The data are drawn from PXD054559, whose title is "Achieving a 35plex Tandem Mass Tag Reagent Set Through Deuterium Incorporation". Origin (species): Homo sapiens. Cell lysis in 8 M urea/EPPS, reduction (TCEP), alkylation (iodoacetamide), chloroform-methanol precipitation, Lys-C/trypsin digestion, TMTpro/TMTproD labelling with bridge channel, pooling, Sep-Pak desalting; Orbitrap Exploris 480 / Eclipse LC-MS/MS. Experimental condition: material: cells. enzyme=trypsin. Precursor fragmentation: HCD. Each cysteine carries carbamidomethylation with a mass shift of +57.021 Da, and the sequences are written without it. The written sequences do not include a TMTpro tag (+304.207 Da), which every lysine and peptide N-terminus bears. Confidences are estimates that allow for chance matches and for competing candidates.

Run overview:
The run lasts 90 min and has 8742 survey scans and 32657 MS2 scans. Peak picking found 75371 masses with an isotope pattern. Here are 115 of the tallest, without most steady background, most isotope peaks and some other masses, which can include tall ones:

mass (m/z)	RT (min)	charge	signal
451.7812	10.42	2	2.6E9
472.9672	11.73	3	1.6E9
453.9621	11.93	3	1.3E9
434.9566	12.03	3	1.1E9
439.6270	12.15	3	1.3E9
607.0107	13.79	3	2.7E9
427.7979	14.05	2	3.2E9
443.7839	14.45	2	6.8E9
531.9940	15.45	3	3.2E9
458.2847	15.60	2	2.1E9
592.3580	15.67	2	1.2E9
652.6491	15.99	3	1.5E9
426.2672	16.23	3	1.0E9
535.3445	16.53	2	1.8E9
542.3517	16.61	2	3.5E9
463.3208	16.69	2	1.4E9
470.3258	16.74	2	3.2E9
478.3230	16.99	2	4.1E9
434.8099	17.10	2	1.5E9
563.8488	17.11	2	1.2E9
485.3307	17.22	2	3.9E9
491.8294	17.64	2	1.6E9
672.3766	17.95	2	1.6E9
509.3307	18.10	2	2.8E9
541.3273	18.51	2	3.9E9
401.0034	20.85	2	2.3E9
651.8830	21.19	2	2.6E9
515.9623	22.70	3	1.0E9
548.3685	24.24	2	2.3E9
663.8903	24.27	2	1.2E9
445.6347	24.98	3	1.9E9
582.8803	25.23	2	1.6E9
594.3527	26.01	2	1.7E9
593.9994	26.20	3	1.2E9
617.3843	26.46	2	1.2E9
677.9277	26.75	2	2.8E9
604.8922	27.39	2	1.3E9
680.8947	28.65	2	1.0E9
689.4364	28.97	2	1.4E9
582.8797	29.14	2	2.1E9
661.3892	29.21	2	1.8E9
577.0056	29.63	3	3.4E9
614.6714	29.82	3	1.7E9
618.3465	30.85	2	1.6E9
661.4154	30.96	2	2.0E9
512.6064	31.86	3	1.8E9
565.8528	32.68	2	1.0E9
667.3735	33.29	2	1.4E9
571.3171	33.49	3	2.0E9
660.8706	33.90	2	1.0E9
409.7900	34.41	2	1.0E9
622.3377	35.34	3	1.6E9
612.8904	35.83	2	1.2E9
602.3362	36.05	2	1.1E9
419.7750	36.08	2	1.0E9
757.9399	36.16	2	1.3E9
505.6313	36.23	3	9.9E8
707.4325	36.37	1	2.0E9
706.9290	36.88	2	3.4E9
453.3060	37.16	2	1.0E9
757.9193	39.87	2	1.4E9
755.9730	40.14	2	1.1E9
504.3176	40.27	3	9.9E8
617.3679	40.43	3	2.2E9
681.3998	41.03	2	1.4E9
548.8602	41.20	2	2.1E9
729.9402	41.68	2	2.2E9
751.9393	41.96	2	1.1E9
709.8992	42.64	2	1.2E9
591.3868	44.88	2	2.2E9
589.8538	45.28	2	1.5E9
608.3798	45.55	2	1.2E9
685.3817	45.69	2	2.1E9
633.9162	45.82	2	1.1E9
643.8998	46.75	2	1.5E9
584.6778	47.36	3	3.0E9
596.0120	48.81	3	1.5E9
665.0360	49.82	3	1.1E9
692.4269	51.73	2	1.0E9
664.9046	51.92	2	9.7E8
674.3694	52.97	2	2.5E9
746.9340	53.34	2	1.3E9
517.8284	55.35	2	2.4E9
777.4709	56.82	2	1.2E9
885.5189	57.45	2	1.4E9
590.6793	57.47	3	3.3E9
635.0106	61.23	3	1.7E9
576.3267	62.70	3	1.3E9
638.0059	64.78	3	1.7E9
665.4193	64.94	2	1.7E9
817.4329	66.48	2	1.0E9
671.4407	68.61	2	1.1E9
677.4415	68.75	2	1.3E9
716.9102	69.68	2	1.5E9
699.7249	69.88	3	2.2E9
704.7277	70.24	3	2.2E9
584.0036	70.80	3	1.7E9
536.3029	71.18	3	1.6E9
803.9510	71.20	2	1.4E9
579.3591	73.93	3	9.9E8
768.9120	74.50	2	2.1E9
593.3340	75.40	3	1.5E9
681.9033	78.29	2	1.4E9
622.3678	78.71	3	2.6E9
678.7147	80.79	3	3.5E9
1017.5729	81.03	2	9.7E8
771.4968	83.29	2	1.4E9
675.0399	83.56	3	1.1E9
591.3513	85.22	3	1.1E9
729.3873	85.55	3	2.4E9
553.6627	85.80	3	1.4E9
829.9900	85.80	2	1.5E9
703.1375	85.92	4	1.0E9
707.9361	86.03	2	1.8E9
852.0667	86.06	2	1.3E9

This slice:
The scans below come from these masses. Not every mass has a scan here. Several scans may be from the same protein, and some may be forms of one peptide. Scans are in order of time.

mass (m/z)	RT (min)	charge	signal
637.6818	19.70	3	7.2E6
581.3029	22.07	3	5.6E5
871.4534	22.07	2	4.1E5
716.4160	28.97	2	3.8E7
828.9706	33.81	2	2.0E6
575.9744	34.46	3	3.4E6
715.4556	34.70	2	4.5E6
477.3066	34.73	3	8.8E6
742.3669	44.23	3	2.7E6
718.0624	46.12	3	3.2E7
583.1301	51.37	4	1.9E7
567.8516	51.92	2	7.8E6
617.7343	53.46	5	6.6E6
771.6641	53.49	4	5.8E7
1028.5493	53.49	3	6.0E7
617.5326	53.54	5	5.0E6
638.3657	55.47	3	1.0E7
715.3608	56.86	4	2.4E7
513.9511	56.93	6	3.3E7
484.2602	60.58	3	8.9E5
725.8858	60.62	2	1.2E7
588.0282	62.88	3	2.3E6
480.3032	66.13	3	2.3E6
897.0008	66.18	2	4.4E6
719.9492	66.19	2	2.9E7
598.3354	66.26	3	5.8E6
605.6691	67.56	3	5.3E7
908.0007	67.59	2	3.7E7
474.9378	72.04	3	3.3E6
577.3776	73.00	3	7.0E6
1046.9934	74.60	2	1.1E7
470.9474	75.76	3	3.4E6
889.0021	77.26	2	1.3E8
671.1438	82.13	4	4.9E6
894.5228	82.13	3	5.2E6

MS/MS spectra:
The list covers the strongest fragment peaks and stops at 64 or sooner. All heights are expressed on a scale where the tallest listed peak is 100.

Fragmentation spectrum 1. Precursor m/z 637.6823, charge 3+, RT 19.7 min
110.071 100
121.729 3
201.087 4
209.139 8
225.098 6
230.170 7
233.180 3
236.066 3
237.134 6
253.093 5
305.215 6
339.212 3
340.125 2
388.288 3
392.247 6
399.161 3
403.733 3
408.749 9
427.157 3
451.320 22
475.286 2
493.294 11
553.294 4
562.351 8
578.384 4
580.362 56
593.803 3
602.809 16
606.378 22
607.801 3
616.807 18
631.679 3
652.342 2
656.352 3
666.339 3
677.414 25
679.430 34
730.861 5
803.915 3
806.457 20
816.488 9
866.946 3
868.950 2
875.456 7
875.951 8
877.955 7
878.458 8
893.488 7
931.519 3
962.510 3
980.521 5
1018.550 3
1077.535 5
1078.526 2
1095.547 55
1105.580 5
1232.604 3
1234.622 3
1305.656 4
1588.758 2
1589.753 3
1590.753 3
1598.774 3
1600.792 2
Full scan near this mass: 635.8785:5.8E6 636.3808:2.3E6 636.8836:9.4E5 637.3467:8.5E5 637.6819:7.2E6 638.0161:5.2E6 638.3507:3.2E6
Candidate: STLAESSDHVEK
Conf.: 99%
Protein: Integrator complex assembly factor BRAT1 (BRAT1, Q6PJG6)
Assignments: {"110.071": "imm H", "201.087": "int. AE", "209.139": "int. HV-CO", "225.098": "int. DH-CO", "237.134": "int. HV", "253.093": "int. DH", "305.215": "cleaved tag", "340.125": "int. SDH", "392.247": "b1", "408.749": "y4^2", "427.157": "int. SSDH", "451.320": "y1", "475.286": "b2-H2O", "493.294": "b2", "553.294": "y7^2", "562.351": "y2-H2O", "578.384": "a3", "580.362": "y2", "606.378": "b3", "607.801": "b9-H2O^2", "616.807": "b9^2", "631.679": "prec-H2O^3", "666.339": "b10^2", "677.414": "b4", "679.430": "y3", "730.861": "b11^2", "806.457": "b5", "816.488": "y4", "893.488": "b6", "931.519": "y5", "962.510": "b7-H2O", "980.521": "b7", "1018.550": "y6", "1077.535": "b8-H2O", "1095.547": "b8", "1105.580": "y7", "1232.604": "b9", "1234.622": "y8", "1305.656": "y9"}

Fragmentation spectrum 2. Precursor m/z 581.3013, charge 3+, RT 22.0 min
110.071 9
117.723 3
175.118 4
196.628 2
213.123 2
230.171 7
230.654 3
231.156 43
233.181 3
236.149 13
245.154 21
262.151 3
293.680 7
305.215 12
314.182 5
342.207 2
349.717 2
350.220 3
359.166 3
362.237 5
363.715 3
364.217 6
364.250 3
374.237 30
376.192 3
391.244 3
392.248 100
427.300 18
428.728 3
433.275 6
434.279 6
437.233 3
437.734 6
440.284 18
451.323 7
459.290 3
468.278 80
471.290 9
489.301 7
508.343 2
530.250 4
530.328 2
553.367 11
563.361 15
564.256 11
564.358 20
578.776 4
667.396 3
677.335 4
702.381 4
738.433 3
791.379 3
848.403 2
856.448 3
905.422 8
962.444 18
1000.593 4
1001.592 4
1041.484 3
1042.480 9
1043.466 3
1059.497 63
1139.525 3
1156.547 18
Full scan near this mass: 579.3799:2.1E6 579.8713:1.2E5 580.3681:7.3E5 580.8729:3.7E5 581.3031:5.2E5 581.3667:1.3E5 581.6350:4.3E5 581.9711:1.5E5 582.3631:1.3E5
Candidate: SPPPPGGGNLGMNSR
Conf.: 90%
Protein: Myocyte-specific enhancer factor 2A (MEF2A, Q02078)
Assignments: {"175.118": "y1", "262.151": "y2", "305.215": "cleaved tag", "359.166": "y3-NH3", "364.250": "a1", "376.192": "y3", "392.248": "b1", "471.290": "b2-H2O", "489.301": "b2", "530.250": "y11^2", "564.256": "y5", "578.776": "y12^2", "677.335": "y6", "791.379": "y7", "848.403": "y8", "905.422": "y9", "962.444": "y10", "1041.484": "y11-H2O", "1042.480": "y11-NH3", "1059.497": "y11", "1139.525": "y12-NH3", "1156.547": "y12"}

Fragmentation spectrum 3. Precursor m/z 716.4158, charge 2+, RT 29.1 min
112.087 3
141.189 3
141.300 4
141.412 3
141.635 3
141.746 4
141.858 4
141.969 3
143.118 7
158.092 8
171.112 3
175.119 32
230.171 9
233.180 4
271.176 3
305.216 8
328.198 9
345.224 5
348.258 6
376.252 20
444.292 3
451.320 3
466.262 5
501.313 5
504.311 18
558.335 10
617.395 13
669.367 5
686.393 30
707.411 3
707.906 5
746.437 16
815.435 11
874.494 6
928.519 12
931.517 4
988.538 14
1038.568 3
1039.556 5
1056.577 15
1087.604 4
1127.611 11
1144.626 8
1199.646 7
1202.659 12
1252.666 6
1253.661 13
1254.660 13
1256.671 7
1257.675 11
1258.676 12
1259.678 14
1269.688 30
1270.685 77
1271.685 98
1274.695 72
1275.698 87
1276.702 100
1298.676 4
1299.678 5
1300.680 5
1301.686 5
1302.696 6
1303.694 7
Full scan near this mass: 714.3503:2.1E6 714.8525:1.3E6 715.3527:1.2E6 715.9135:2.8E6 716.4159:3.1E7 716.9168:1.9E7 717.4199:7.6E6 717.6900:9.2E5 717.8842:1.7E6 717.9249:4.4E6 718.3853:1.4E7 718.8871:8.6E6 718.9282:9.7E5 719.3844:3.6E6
Candidate: AQLEQGGVGIR
Conf.: 99%
Protein: Coiled-coil and C2 domain-containing protein 1A (CC2D1A, Q6P1N0)
Assignments: {"112.087": "imm R-NH3", "158.092": "y1-NH3", "175.119": "y1", "271.176": "y2-NH3", "305.216": "cleaved tag", "328.198": "y3-NH3", "345.224": "y3", "348.258": "a1", "376.252": "b1", "444.292": "y4", "501.313": "y5", "504.311": "b2", "558.335": "y6", "617.395": "b3", "669.367": "y7-NH3", "686.393": "y7", "707.411": "prec-H2O^2", "707.906": "prec-NH3^2", "746.437": "b4", "815.435": "y8", "874.494": "b5", "928.519": "y9", "931.517": "b6", "988.538": "b7", "1038.568": "y10-H2O", "1039.556": "y10-NH3", "1056.577": "y10", "1087.604": "b8", "1144.626": "b9"}

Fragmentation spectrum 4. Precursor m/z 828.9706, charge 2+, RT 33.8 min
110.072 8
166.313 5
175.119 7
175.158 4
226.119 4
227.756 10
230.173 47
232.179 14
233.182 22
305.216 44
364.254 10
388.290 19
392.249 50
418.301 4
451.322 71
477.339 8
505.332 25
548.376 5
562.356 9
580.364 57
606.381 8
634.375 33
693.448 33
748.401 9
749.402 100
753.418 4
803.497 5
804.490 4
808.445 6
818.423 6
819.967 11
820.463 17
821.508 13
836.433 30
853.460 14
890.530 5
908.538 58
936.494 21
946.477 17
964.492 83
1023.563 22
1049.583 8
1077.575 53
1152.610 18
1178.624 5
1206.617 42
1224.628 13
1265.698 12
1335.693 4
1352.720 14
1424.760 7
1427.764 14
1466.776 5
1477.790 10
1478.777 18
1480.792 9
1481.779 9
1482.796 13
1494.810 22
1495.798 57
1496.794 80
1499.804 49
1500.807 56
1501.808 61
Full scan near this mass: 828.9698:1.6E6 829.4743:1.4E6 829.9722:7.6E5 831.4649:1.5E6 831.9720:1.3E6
Candidate: SELGGTDLEK
Conf.: 40%
Alternative assignments: SLEGGTDLEK (confidence 35%)
The peaks leave doubt about the order of one residue pair.
Protein: Kinesin-like protein KIFC3 (KIFC3, Q9BVG8), if the peptide is right
Assignments (top candidate): {"305.216": "cleaved tag", "364.254": "a1", "392.249": "b1", "451.322": "y1", "562.356": "y2-H2O", "580.364": "y2", "606.381": "a3", "634.375": "b3", "693.448": "y3", "819.967": "prec-H2O^2", "820.463": "prec-NH3^2", "936.494": "a7", "946.477": "b7-H2O", "964.492": "b7", "1023.563": "y7", "1049.583": "a8", "1077.575": "b8", "1178.624": "a9", "1206.617": "b9", "1265.698": "y9"}

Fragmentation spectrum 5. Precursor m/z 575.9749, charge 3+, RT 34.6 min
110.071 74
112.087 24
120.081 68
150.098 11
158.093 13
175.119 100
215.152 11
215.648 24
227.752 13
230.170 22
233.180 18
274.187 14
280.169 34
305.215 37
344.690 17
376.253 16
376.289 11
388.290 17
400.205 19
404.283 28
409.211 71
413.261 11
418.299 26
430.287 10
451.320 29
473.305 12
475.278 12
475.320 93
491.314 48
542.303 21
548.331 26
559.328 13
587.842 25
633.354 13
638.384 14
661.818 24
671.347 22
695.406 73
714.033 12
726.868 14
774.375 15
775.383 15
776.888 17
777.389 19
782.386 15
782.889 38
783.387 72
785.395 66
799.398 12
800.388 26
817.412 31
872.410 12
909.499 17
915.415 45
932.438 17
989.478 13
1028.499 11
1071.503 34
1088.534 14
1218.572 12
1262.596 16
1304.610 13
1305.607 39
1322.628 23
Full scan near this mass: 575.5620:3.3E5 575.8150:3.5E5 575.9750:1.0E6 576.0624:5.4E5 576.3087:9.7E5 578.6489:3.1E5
Candidate: VSFGVDEEERVR
Conf.: 99%
Protein: MICOS complex subunit MIC25 (CHCHD6, Q9BRQ6)
Assignments: {"112.087": "imm R-NH3", "120.081": "imm F", "158.093": "y1-NH3", "175.119": "y1", "215.648": "y3^2", "274.187": "y2", "280.169": "y4^2", "305.215": "cleaved tag", "344.690": "y5^2", "376.289": "a1", "400.205": "y6-H2O^2", "404.283": "b1", "409.211": "y6^2", "413.261": "y3-NH3", "430.287": "y3", "473.305": "b2-H2O", "491.314": "b2", "542.303": "y4-NH3", "559.328": "y4", "638.384": "b3", "661.818": "y11^2", "671.347": "y5-NH3", "695.406": "b4", "726.868": "b10^2", "799.398": "y6-H2O", "800.388": "y6-NH3", "817.412": "y6", "909.499": "b6", "915.415": "y7-NH3", "932.438": "y7", "1071.503": "y9-NH3", "1088.534": "y9", "1218.572": "y10-NH3", "1304.610": "y11-H2O", "1305.607": "y11-NH3", "1322.628": "y11"}

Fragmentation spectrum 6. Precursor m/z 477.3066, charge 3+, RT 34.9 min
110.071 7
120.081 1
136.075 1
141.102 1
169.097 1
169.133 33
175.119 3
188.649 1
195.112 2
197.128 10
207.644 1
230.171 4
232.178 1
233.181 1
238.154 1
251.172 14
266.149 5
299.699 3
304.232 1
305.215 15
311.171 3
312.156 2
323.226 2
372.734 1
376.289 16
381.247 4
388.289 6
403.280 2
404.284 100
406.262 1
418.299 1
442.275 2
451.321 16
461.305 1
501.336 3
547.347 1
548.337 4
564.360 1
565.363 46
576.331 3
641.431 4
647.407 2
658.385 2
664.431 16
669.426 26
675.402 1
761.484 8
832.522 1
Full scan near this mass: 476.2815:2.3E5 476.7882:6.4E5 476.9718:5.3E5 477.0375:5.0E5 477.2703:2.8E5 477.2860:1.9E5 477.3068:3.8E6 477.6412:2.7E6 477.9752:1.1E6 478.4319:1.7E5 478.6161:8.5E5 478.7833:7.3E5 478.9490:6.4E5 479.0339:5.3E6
Candidate: VPPAPVNK
Conf.: 99%
Protein: Coiled-coil and C2 domain-containing protein 1A (CC2D1A, Q6P1N0)
Assignments: {"141.102": "int. PA-CO", "169.097": "int. PA", "169.133": "int. PV-CO", "195.112": "int. PP", "197.128": "int. PV", "266.149": "int. PPA", "305.215": "cleaved tag", "311.171": "int. PVN", "372.734": "y4-NH3^2", "376.289": "a1", "381.247": "y4^2", "404.284": "b1", "451.321": "y1", "501.336": "b2", "548.337": "y2-NH3", "565.363": "y2", "641.431": "a4", "647.407": "y3-NH3", "664.431": "y3", "669.426": "b4", "761.484": "y4", "832.522": "y5"}

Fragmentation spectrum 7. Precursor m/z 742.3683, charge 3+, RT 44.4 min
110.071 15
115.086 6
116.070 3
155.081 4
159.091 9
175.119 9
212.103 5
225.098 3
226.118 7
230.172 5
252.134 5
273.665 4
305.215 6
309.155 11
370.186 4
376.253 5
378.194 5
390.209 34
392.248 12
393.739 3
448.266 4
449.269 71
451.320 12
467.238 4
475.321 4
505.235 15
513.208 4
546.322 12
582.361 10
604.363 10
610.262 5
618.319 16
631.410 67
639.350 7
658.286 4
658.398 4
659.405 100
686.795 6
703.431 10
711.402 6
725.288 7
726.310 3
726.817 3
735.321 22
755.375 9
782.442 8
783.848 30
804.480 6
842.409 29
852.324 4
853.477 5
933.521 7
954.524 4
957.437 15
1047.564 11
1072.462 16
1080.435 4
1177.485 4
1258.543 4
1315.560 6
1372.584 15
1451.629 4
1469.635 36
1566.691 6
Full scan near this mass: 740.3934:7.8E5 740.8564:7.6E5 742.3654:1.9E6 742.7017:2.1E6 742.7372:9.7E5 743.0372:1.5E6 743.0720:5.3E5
Candidate: SGPLPPGGWDDSHLDSAGR
Conf.: 99%
Protein: Acetyl-coenzyme A transporter 1 (SLC33A1, O00400)
Assignments: {"110.071": "imm H", "155.081": "int. GP", "159.091": "imm W", "175.119": "y1", "212.103": "int. PGG", "225.098": "int. SH", "252.134": "int. PPG", "305.215": "cleaved tag", "309.155": "int. PPGG", "378.194": "y7^2", "390.209": "y4", "392.248": "b1", "449.269": "b2", "505.235": "y5", "513.208": "int. PGGWD", "546.322": "b3", "610.262": "int. PPGGWD", "618.319": "y6", "631.410": "a4", "658.286": "y12^2", "659.405": "b4", "686.795": "y13^2", "726.310": "y14-H2O^2", "726.817": "y14-H2O^2+i", "735.321": "y14^2", "755.375": "y7", "783.848": "y15^2", "842.409": "y8", "957.437": "y9", "1072.462": "y10", "1258.543": "y11", "1315.560": "y12", "1372.584": "y13", "1451.629": "y14-H2O", "1469.635": "y14", "1566.691": "y15"}

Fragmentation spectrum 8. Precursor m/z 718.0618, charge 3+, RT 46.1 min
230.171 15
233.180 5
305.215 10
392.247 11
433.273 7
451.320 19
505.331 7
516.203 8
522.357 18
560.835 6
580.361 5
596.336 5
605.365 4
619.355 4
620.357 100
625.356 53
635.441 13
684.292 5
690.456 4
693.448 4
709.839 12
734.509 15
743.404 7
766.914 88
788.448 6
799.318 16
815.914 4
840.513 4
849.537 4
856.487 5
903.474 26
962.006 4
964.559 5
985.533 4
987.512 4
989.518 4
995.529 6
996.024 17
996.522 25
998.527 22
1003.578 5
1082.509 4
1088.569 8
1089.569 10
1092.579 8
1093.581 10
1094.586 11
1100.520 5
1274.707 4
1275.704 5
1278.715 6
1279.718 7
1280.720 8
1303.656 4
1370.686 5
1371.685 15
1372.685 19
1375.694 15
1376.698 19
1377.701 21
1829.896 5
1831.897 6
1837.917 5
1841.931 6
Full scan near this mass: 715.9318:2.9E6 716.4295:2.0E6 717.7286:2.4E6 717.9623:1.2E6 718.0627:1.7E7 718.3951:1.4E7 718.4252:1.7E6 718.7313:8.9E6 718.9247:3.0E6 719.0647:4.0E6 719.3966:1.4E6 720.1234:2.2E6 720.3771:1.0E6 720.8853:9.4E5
Candidate: SLDPADERDDVLAK
Conf.: 99%
Protein: Transcriptional repressor p66-beta (GATAD2B, Q8WXI9)
Assignments: {"305.215": "cleaved tag", "392.247": "b1", "451.320": "y1", "505.331": "b2", "516.203": "int. DERD", "522.357": "y2", "560.835": "y7^2", "620.357": "b3", "625.356": "y8^2", "635.441": "y3", "684.292": "int. PADERD", "709.839": "b10^2", "734.509": "y4", "766.914": "y11^2", "788.448": "b5", "815.914": "b12^2", "849.537": "y5", "903.474": "b6", "964.559": "y6", "1303.656": "b9"}

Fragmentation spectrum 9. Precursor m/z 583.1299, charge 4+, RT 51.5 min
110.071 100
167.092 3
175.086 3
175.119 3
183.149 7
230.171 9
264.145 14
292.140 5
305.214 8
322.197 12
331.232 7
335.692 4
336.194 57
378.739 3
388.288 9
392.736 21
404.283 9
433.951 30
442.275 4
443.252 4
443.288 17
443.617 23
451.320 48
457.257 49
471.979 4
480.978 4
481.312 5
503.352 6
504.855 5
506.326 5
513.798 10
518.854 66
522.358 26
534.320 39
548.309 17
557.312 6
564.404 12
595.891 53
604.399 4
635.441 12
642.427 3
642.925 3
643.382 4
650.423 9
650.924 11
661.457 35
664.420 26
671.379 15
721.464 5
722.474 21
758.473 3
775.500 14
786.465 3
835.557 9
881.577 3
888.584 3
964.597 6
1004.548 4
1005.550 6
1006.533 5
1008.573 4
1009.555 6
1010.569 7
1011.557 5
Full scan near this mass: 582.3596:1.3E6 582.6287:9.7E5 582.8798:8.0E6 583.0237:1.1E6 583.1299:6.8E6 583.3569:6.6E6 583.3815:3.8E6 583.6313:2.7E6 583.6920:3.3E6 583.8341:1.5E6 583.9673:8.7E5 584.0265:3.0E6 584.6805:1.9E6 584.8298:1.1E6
Candidate: VVTKPGHIINPIK via the M+1 peak
Conf.: 99%
Protein: U3 small nucleolar RNA-associated protein 14 homolog A (UTP14A, Q9BVJ6)
Assignments: {"110.071": "imm H", "292.140": "int. PGH", "305.214": "cleaved tag", "331.232": "y3^2", "404.283": "b1", "451.320": "y1", "480.978": "b8^3", "481.312": "b8^3+i", "503.352": "b2", "518.854": "b4^2", "564.404": "y2", "595.891": "b6^2", "604.399": "b3", "661.457": "y3", "664.420": "b7^2", "758.473": "y4-NH3", "775.500": "y4", "888.584": "y5"}

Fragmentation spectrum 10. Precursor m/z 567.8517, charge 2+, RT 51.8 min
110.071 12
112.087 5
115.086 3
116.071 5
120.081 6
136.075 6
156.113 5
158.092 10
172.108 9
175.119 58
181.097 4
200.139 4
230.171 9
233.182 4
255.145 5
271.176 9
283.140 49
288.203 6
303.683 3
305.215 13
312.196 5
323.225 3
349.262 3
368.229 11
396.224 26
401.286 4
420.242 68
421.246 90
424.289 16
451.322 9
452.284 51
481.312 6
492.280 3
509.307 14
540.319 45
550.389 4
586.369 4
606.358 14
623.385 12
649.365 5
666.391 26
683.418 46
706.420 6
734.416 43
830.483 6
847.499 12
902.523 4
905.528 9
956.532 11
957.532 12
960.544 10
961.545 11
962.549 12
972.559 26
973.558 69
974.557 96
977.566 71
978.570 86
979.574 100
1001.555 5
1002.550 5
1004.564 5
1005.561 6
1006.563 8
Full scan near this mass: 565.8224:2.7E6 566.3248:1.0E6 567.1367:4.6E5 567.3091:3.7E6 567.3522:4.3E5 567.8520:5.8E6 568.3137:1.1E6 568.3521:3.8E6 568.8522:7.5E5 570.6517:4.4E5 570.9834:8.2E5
Candidate: FPGQILR
Conf.: 99%
Protein: tRNA (adenine(58)-N(1))-methyltransferase, mitochondrial (TRMT61B, Q9BVS5)
Assignments: {"112.087": "imm R-NH3", "120.081": "imm F", "158.092": "y1-NH3", "175.119": "y1", "271.176": "y2-NH3", "283.140": "int. PGQ", "288.203": "y2", "305.215": "cleaved tag", "396.224": "int. PGQI", "401.286": "y3", "424.289": "a1", "452.284": "b1", "509.307": "int. PGQIL", "586.369": "y5", "606.358": "b3", "666.391": "y6-NH3", "683.418": "y6", "706.420": "a4", "734.416": "b4", "847.499": "b5"}

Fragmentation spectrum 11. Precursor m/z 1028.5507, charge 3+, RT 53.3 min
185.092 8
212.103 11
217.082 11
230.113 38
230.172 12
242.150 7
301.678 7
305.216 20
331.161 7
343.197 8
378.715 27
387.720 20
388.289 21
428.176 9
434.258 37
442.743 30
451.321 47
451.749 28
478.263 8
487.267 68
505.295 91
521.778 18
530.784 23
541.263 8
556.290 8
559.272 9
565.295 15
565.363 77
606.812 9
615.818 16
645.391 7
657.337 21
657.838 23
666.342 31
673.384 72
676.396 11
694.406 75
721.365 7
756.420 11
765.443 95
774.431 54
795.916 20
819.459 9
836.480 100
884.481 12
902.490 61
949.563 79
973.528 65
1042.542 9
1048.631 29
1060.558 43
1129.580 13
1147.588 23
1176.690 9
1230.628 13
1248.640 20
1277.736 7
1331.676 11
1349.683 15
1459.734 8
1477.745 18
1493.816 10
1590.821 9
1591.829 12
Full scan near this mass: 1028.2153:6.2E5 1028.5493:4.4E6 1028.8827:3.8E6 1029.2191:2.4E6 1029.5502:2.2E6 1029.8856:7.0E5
Candidate: EAPATQASSTTQLTDTQVLAAENK
Conf.: 99%
Protein: Melanoma-associated antigen D2 (MAGED2, Q9UNF1)
Assignments: {"212.103": "int. TQ-H2O", "217.082": "int. TD", "230.113": "int. TQ", "242.150": "int. QL", "305.216": "cleaved tag", "331.161": "int. TTQ", "343.197": "int. TQL", "434.258": "b1", "451.321": "y1", "505.295": "b2", "565.363": "y2", "645.391": "a4", "673.384": "b4", "676.396": "y3-H2O", "694.406": "y3", "756.420": "b5-H2O", "765.443": "y4", "774.431": "b5", "819.459": "y5-NH3", "836.480": "y5", "884.481": "b6-H2O", "902.490": "b6", "949.563": "y6", "973.528": "b7", "1042.542": "b8-H2O", "1048.631": "y7", "1060.558": "b8", "1129.580": "b9-H2O", "1147.588": "b9", "1176.690": "y8", "1230.628": "b10-H2O", "1248.640": "b10", "1277.736": "y9", "1331.676": "b11-H2O", "1349.683": "b11", "1459.734": "b12-H2O", "1477.745": "b12", "1493.816": "y11", "1590.821": "b13", "1591.829": "b13+i"}

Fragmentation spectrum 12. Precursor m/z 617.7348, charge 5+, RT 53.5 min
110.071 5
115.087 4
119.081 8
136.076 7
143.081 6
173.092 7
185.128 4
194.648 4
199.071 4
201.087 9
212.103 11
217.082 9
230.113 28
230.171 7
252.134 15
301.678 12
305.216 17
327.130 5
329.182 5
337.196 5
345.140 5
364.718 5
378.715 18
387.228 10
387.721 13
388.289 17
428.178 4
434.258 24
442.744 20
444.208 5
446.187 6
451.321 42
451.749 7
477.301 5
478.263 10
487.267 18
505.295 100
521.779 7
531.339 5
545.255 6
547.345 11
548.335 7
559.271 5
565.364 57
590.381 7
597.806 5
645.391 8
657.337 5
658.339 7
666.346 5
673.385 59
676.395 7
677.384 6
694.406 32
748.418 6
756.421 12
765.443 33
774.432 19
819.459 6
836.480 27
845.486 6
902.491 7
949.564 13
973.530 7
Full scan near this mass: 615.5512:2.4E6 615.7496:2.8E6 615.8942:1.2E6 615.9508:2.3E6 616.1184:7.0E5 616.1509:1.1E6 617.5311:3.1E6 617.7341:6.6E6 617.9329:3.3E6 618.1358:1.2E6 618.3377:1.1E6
Candidate: EAPATQASSTTQLTDTQVLAAENK via the M+1 peak
Conf.: 98%
Protein: Melanoma-associated antigen D2 (MAGED2, Q9UNF1)
Assignments: {"115.087": "int. AA-CO", "143.081": "int. AA", "173.092": "int. AT", "185.128": "int. LA", "199.071": "int. TD-H2O", "201.087": "int. AE", "212.103": "int. TQ-H2O", "217.082": "int. TD", "230.113": "int. TQ", "305.216": "cleaved tag", "327.130": "int. DTQ-H2O", "329.182": "int. TQV", "345.140": "int. DTQ", "434.258": "b1", "444.208": "int. DTQV", "446.187": "int. TDTQ", "451.321": "y1", "477.301": "a2", "505.295": "b2", "548.335": "y2-NH3", "565.364": "y2", "645.391": "a4", "673.385": "b4", "676.395": "y3-H2O", "677.384": "y3-NH3", "694.406": "y3", "748.418": "y4-NH3", "756.421": "b5-H2O", "765.443": "y4", "774.432": "b5", "819.459": "y5-NH3", "836.480": "y5", "902.491": "b6", "949.564": "y6", "973.530": "b7"}

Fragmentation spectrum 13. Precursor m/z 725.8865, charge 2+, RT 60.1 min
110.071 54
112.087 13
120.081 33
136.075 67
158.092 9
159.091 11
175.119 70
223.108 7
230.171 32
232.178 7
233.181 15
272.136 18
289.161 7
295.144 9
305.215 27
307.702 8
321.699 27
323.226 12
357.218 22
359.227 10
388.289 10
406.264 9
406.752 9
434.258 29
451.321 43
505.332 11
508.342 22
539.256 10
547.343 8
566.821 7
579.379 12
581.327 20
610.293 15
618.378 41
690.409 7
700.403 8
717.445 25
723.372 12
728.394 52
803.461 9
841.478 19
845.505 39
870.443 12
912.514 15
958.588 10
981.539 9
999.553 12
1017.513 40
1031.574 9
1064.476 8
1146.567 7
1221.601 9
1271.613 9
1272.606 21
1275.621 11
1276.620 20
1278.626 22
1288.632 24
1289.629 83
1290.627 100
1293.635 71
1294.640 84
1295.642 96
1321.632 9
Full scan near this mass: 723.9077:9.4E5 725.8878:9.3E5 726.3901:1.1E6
Candidate: EFFLASYNR
Conf.: 99%
Protein: Tubulin--tyrosine ligase (TTL, Q8NG68)
Assignments: {"112.087": "imm R-NH3", "120.081": "imm F", "136.075": "imm Y", "158.092": "y1-NH3", "175.119": "y1", "272.136": "y2-NH3", "289.161": "y2", "305.215": "cleaved tag", "406.264": "a1", "434.258": "b1", "539.256": "y4", "581.327": "b2", "610.293": "y5", "700.403": "a3", "723.372": "y6", "728.394": "b3", "841.478": "b4", "870.443": "y7", "912.514": "b5", "981.539": "b6-H2O", "999.553": "b6", "1017.513": "y8"}

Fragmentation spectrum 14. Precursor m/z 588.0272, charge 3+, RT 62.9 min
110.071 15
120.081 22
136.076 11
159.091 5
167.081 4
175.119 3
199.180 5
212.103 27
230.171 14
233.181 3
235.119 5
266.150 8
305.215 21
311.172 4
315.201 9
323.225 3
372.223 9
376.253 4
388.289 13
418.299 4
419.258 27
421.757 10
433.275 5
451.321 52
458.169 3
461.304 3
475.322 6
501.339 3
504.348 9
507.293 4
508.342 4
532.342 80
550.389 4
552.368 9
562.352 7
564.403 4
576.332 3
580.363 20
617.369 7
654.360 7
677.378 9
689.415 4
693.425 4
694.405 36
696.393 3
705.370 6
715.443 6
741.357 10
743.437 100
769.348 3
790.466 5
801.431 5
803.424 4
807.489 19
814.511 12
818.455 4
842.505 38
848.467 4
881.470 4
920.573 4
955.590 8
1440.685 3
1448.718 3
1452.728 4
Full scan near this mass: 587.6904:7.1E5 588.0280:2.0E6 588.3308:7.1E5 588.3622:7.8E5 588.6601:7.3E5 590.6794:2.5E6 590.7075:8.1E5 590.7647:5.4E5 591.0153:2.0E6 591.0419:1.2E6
Candidate: NLPNVIINEK
Conf.: 99%
Protein: U3 small nucleolar RNA-associated protein 14 homolog A (UTP14A, Q9BVJ6)
Assignments: {"212.103": "int. PN", "305.215": "cleaved tag", "311.172": "int. PNV", "419.258": "b1", "451.321": "y1", "504.348": "a2", "532.342": "b2", "562.352": "y2-H2O", "580.363": "y2", "677.378": "y3-NH3", "694.405": "y3", "715.443": "a4", "743.437": "b4", "790.466": "y4-NH3", "807.489": "y4", "814.511": "a5", "842.505": "b5", "920.573": "y5", "955.590": "b6"}

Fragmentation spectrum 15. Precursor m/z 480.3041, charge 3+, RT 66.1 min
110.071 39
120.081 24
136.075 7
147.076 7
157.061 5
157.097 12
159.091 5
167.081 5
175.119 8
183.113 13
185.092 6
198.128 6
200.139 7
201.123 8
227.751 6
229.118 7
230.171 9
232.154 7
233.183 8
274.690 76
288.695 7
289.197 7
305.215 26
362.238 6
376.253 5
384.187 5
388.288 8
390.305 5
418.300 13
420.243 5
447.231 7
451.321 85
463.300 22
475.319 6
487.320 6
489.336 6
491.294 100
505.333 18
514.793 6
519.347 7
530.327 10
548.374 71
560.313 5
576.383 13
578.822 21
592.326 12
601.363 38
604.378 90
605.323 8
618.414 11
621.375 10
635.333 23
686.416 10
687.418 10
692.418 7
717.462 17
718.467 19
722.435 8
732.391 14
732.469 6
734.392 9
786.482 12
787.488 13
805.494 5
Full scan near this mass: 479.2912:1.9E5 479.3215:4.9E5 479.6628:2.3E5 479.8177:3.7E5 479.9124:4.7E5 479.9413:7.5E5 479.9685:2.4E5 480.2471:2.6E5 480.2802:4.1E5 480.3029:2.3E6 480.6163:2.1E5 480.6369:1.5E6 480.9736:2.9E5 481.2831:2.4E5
Candidate: WLLSSPK
Conf.: 95%
Protein: Integrator complex assembly factor BRAT1 (BRAT1, Q6PJG6)
Assignments: {"157.097": "int. SP-CO", "159.091": "imm W", "167.081": "int. SP-H2O", "183.113": "int. LS-H2O", "185.092": "int. SP", "201.123": "int. LS", "274.690": "y2^2", "305.215": "cleaved tag", "451.321": "y1", "463.300": "a1", "491.294": "b1", "548.374": "y2", "576.383": "a2", "604.378": "b2", "717.462": "b3", "722.435": "y4", "786.482": "b4-H2O"}

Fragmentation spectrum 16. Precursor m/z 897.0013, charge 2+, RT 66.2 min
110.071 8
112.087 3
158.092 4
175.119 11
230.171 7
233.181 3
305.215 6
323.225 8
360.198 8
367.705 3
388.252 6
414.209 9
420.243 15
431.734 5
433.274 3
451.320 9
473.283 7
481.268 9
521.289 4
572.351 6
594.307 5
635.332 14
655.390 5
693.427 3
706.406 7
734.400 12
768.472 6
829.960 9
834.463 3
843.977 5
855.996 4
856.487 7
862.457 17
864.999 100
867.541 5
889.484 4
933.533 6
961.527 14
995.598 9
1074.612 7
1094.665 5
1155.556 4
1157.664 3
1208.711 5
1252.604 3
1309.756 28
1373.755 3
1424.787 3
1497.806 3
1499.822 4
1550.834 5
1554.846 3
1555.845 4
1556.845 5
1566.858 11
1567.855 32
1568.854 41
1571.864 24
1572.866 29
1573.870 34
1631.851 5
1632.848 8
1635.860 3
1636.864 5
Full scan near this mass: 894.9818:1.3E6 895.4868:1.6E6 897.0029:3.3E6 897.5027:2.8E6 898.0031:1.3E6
Candidate: DTNVQVLM(+15.99)VLGAGR
Conf.: 99%
Protein: Protein arginine N-methyltransferase 5 (PRMT5, O14744)
Assignments: {"112.087": "imm R-NH3", "158.092": "y1-NH3", "175.119": "y1", "305.215": "cleaved tag", "360.198": "y4", "420.243": "b1", "473.283": "y5", "521.289": "b2", "572.351": "y6", "635.332": "b3", "655.390": "y7-CH4SO", "706.406": "a4", "734.400": "b4", "768.472": "y8-CH4SO", "834.463": "a5", "862.457": "b5", "864.999": "prec-CH4SO^2", "867.541": "y9-CH4SO", "933.533": "a6", "961.527": "b6", "995.598": "y10-CH4SO", "1074.612": "b7", "1094.665": "y11-CH4SO", "1208.711": "y12-CH4SO", "1309.756": "y13-CH4SO", "1373.755": "y13"}

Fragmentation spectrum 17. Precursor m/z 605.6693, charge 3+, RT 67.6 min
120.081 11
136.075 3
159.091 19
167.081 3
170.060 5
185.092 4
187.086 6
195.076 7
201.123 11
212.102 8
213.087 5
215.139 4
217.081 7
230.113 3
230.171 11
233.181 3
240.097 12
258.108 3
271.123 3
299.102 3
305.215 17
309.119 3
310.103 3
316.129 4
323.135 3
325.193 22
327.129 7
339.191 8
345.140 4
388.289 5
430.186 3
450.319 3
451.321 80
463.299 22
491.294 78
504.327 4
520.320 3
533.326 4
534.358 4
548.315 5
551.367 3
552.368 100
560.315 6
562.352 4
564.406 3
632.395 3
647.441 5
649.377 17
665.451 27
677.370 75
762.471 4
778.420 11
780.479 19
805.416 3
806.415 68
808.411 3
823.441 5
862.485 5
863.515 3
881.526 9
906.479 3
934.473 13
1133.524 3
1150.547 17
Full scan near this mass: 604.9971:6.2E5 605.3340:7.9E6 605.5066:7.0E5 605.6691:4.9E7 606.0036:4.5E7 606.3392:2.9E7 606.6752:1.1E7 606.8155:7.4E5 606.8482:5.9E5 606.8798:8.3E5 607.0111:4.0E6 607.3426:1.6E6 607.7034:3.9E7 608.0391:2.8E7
Candidate: WWEQTDLTK
Conf.: 99%
Protein: Leucine-rich repeat-containing protein 40 (LRRC40, Q9H9A6)
Assignments: {"159.091": "imm W", "212.102": "int. QT-H2O", "215.139": "int. LT", "217.081": "int. TD", "230.113": "int. QT", "240.097": "int. EQ-H2O", "258.108": "int. EQ", "305.215": "cleaved tag", "316.129": "int. WE", "327.129": "int. QTD-H2O", "345.140": "int. QTD", "451.321": "y1", "463.299": "a1", "491.294": "b1", "534.358": "y2-H2O", "552.368": "y2", "647.441": "y3-H2O", "649.377": "a2", "665.451": "y3", "677.370": "b2", "762.471": "y4-H2O", "778.420": "a3", "780.479": "y4", "806.415": "b3", "863.515": "y5-H2O", "881.526": "y5", "906.479": "a4", "934.473": "b4", "1133.524": "b6-NH3", "1150.547": "b6"}

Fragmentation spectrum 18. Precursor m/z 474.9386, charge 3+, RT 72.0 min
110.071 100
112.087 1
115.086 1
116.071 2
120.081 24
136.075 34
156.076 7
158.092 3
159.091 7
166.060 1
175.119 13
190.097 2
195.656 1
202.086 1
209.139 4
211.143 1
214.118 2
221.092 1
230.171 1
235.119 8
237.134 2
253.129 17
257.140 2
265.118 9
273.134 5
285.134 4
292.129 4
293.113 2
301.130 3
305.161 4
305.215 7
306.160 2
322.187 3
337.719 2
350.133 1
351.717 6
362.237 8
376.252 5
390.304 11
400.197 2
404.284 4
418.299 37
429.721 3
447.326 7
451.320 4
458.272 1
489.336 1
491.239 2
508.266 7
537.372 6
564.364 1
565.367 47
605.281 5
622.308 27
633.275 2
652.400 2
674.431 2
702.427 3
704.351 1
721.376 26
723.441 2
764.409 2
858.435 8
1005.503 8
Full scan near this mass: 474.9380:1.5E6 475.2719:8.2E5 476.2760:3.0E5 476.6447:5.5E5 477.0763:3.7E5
Candidate: IFHVNWFR
Conf.: 99%
Protein: Phosphoenolpyruvate carboxykinase [GTP], mitochondrial (PCK2, Q16822) (or a close relative)
Assignments: {"110.071": "imm H", "112.087": "imm R-NH3", "120.081": "imm F", "158.092": "y1-NH3", "159.091": "imm W", "175.119": "y1", "209.139": "int. HV-CO", "214.118": "int. VN", "237.134": "int. HV", "257.140": "int. FH-CO", "273.134": "int. NW-CO", "285.134": "int. FH", "301.130": "int. NW", "305.161": "y2-NH3", "305.215": "cleaved tag", "322.187": "y2", "351.717": "b3^2", "390.304": "a1", "400.197": "int. VNW", "418.299": "b1", "429.721": "y6^2", "458.272": "b5^2", "491.239": "y3-NH3", "508.266": "y3", "537.372": "a2", "565.367": "b2", "605.281": "y4-NH3", "622.308": "y4", "674.431": "a3", "702.427": "b3", "704.351": "y5-NH3", "721.376": "y5", "858.435": "y6", "1005.503": "y7"}

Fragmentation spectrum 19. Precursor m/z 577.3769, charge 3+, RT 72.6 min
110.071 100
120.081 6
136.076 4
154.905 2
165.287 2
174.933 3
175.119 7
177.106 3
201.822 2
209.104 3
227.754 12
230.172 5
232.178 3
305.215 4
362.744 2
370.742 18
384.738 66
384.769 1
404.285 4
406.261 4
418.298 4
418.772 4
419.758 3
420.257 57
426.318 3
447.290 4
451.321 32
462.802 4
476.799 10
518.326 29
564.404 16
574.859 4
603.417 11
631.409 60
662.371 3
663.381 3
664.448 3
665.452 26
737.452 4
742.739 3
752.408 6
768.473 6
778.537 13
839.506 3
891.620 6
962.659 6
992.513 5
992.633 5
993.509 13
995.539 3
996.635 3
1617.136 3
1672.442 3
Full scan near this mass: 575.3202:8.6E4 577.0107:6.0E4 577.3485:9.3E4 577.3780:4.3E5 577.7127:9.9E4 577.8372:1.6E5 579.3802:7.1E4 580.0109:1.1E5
Candidate: VNIHAIITLK
Conf.: 99%
Protein: Leucine-rich repeat-containing protein 40 (LRRC40, Q9H9A6)
Assignments: {"110.071": "imm H", "209.104": "int. HA", "305.215": "cleaved tag", "384.738": "b4^2", "404.285": "b1", "420.257": "b5^2", "451.321": "y1", "476.799": "b6^2", "518.326": "b2", "564.404": "y2", "574.859": "b8-H2O^2", "603.417": "a3", "631.409": "b3", "665.452": "y3", "768.473": "b4", "778.537": "y4", "839.506": "b5", "891.620": "y5", "962.659": "y6"}

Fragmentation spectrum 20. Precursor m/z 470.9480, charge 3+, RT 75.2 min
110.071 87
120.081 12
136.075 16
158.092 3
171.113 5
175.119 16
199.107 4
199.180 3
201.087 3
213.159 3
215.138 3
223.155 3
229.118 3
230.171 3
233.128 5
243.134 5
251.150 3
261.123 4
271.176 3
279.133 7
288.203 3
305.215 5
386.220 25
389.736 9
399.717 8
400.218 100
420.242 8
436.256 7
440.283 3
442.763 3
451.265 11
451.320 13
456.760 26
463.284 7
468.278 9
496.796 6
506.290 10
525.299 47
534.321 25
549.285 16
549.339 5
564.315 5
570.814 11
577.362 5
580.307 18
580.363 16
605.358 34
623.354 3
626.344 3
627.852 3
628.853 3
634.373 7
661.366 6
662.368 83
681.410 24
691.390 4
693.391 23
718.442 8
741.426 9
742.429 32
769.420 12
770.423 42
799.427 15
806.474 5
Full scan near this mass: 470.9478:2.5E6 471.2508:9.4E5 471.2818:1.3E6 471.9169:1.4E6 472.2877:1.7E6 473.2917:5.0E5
Candidate: GTAAILEYLR
Conf.: 99%
Protein: Leucine-rich repeat-containing protein 40 (LRRC40, Q9H9A6)
Assignments: {"136.075": "imm Y", "158.092": "y1-NH3", "175.119": "y1", "271.176": "y2-NH3", "288.203": "y2", "305.215": "cleaved tag", "451.265": "y3", "463.284": "b2", "525.299": "y9^2", "534.321": "b3", "577.362": "a4", "580.307": "y4", "605.358": "b4", "693.391": "y5", "718.442": "b5", "806.474": "y6"}

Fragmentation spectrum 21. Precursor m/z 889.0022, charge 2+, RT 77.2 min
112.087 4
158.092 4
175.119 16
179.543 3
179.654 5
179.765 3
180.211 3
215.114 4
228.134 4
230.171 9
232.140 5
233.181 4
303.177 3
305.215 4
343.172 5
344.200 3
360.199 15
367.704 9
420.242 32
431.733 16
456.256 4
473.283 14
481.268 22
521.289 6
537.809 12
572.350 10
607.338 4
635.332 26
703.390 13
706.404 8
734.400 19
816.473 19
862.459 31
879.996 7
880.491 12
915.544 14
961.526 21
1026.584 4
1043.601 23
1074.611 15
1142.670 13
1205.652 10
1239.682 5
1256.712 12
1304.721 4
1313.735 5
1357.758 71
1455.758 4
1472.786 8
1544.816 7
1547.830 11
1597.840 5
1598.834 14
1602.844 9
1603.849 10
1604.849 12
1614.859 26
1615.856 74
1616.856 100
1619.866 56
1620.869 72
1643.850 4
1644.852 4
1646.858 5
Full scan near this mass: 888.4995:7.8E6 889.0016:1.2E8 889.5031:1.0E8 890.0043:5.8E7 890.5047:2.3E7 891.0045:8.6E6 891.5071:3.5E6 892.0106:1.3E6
Against scan 16, this peptide measures about 16.00 Da lighter. Shared peaks include scan 16's b4, b5, b6, b7, y1, y4, y5 and y6. Shifted by that mass: that scan's y13 to 1357.758.
Candidate: DTNVQVLMVLGAGR
Conf.: 99%
Protein: Protein arginine N-methyltransferase 5 (PRMT5, O14744)
Assignments: {"112.087": "imm R-NH3", "158.092": "y1-NH3", "175.119": "y1", "215.114": "y2-NH3", "228.134": "int. VQ", "232.140": "y2", "303.177": "y3", "305.215": "cleaved tag", "343.172": "y4-NH3", "344.200": "int. VLM", "360.199": "y4", "420.242": "b1", "456.256": "y5-NH3", "473.283": "y5", "521.289": "b2", "572.350": "y6", "607.338": "a3", "635.332": "b3", "703.390": "y7", "706.404": "a4", "734.400": "b4", "816.473": "y8", "862.459": "b5", "879.996": "prec-H2O^2", "880.491": "prec-NH3^2", "915.544": "y9", "961.526": "b6", "1026.584": "y10-NH3", "1043.601": "y10", "1074.611": "b7", "1142.670": "y11", "1205.652": "b8", "1239.682": "y12-NH3", "1256.712": "y12", "1304.721": "b9", "1357.758": "y13"}

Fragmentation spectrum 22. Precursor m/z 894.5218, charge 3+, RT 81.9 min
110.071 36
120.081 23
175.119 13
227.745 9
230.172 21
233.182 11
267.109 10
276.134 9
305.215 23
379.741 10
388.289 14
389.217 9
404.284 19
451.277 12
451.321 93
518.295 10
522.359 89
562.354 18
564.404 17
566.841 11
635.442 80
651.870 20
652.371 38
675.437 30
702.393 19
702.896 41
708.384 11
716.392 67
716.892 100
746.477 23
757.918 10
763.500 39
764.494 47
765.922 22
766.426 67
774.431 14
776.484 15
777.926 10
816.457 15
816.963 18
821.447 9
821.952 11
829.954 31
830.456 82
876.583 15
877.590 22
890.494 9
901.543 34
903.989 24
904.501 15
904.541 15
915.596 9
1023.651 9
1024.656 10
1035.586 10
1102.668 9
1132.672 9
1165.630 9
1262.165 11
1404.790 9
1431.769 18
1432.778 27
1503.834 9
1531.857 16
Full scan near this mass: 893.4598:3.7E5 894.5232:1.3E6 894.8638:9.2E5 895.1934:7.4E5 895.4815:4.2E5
Candidate: RVEILSEGNEVQFIQLAK
Conf.: 98%
Protein: Rac GTPase-activating protein 1 (RACGAP1, Q9H0H5)
Assignments: {"120.081": "imm F", "305.215": "cleaved tag", "389.217": "int. QFI", "451.321": "y1", "522.359": "y2", "635.442": "y3", "651.870": "b9^2", "716.392": "b10^2", "716.892": "b10^2+i", "746.477": "y4-NH3", "763.500": "y4", "765.922": "b11^2", "821.447": "b12-NH3^2", "821.952": "b12-NH3^2+i", "829.954": "b12^2", "876.583": "y5", "915.596": "b5", "1023.651": "y6", "1024.656": "y6+i", "1431.769": "b10", "1432.778": "b10+i"}
Likely interfering peptide: VSALTQMESACVSIHEALK, charge 3, m/z 894.82; its peaks: b3 562.354, y2 564.404, b4 675.437, b5 776.484, y5 901.543, b6 904.541, b7 1035.586

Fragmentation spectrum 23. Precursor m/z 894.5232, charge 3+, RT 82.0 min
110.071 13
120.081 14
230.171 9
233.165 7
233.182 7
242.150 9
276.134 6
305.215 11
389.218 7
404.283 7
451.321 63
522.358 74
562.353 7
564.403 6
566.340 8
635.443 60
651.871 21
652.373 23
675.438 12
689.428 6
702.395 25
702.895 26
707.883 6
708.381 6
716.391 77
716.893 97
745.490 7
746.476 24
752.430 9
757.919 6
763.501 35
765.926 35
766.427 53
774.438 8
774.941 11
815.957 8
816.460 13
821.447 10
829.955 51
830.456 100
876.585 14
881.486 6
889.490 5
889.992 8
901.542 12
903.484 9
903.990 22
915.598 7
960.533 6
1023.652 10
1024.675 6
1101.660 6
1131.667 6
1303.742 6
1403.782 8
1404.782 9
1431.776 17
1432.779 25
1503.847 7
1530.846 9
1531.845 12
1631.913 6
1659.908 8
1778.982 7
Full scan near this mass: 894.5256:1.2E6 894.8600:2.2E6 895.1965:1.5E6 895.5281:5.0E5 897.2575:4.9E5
Same precursor as scan 22 and at about the same time. Shared peaks include scan 22's b11^2, b12^2, y1, y2, y3, y4, y5 and y6.
Candidate: RVEILSEGNEVQFIQLAK
Conf.: 99%
Protein: Rac GTPase-activating protein 1 (RACGAP1, Q9H0H5)
Assignments: {"120.081": "imm F", "242.150": "int. IQ", "276.134": "int. QF", "305.215": "cleaved tag", "389.218": "int. QFI", "451.321": "y1", "522.358": "y2", "566.340": "b7^2", "635.443": "y3", "651.871": "b9^2", "652.373": "b9^2+i", "689.428": "b3", "707.883": "b10-NH3^2", "708.381": "b10-NH3^2+i", "716.391": "b10^2", "716.893": "b10^2+i", "745.490": "y4-H2O", "746.476": "y4-NH3", "763.501": "y4", "765.926": "b11^2", "766.427": "b11^2+i", "821.447": "b12-NH3^2", "829.955": "b12^2", "830.456": "b12^2+i", "876.585": "y5", "903.484": "b13^2", "915.598": "b5", "1023.652": "y6", "1131.667": "b7", "1403.782": "a10", "1404.782": "a10+i", "1431.776": "b10", "1432.779": "b10+i", "1530.846": "b11", "1531.845": "b11+i"}
Likely interfering peptide: VSALTQMESACVSIHEALK, charge 3, m/z 894.82; its peaks: b3 562.353, y2 564.403, b4 675.438, y5 901.542, y7 1101.660

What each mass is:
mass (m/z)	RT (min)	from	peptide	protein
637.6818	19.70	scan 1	STLAESSDHVEK	BRAT1
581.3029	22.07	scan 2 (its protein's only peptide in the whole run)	SPPPPGGGNLGMNSR	MEF2A (rests on one peptide)
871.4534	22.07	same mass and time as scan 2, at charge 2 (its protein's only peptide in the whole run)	SPPPPGGGNLGMNSR	MEF2A (rests on one peptide)
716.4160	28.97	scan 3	AQLEQGGVGIR	CC2D1A
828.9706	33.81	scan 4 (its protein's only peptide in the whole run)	SELGGTDLEK (only a guess)	KIFC3, if the peptide is right (rests on one peptide)
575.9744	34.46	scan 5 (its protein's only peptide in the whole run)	VSFGVDEEERVR	CHCHD6 (rests on one peptide)
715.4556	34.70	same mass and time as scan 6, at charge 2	VPPAPVNK	CC2D1A
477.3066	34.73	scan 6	VPPAPVNK	CC2D1A
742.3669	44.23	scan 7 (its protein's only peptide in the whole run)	SGPLPPGGWDDSHLDSAGR	SLC33A1 (rests on one peptide)
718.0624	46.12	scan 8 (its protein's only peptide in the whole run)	SLDPADERDDVLAK	GATAD2B (rests on one peptide)
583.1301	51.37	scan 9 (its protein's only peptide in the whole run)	VVTKPGHIINPIK via the M+1 peak	UTP14A (rests on one peptide)
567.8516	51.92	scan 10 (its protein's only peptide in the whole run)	FPGQILR	TRMT61B (rests on one peptide)
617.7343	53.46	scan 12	EAPATQASSTTQLTDTQVLAAENK via the M+1 peak	MAGED2
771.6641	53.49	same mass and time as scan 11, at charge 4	EAPATQASSTTQLTDTQVLAAENK	MAGED2
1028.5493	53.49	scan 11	EAPATQASSTTQLTDTQVLAAENK	MAGED2
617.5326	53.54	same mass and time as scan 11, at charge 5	EAPATQASSTTQLTDTQVLAAENK	MAGED2
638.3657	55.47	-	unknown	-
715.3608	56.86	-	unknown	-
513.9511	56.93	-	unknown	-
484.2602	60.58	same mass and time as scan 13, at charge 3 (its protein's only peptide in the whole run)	EFFLASYNR	TTL (rests on one peptide)
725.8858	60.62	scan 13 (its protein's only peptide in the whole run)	EFFLASYNR	TTL (rests on one peptide)
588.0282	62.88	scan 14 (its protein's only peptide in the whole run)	NLPNVIINEK	UTP14A (rests on one peptide)
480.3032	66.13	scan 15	WLLSSPK	BRAT1
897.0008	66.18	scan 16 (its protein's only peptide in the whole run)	DTNVQVLM(+15.99)VLGAGR	PRMT5 (rests on one peptide)
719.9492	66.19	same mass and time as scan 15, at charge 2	WLLSSPK	BRAT1
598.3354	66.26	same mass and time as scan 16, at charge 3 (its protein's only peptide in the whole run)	DTNVQVLM(+15.99)VLGAGR	PRMT5 (rests on one peptide)
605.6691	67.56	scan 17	WWEQTDLTK	LRRC40
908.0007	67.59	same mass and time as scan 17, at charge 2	WWEQTDLTK	LRRC40
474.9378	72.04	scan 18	IFHVNWFR	PCK2 (or a close relative)
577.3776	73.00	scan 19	VNIHAIITLK	LRRC40
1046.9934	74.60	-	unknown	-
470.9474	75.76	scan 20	GTAAILEYLR	LRRC40
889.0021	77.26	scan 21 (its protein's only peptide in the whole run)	DTNVQVLMVLGAGR	PRMT5 (rests on one peptide)
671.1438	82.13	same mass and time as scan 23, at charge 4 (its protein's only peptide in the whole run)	RVEILSEGNEVQFIQLAK	RACGAP1 (rests on one peptide)
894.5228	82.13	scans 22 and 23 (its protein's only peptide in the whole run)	RVEILSEGNEVQFIQLAK	RACGAP1 (rests on one peptide)

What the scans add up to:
- Scans 1 and 15: 2 peptides of Integrator complex assembly factor BRAT1 (BRAT1, Q6PJG6). These scans cover residues 477-483 and 786-797 of its 821 residues.
- Scans 3 and 6: 2 peptides of Coiled-coil and C2 domain-containing protein 1A (CC2D1A, Q6P1N0). These scans cover residues 548-555 and 892-902 of its 951 residues.
- Scans 9 and 14: 2 peptides of U3 small nucleolar RNA-associated protein 14 homolog A (UTP14A, Q9BVJ6). These scans cover residues 663-672 and 721-733 of its 771 residues.
- Scans 17, 19 and 20: 3 peptides of Leucine-rich repeat-containing protein 40 (LRRC40, Q9H9A6). These scans cover residues 78-86, 393-402 and 588-597 of its 602 residues.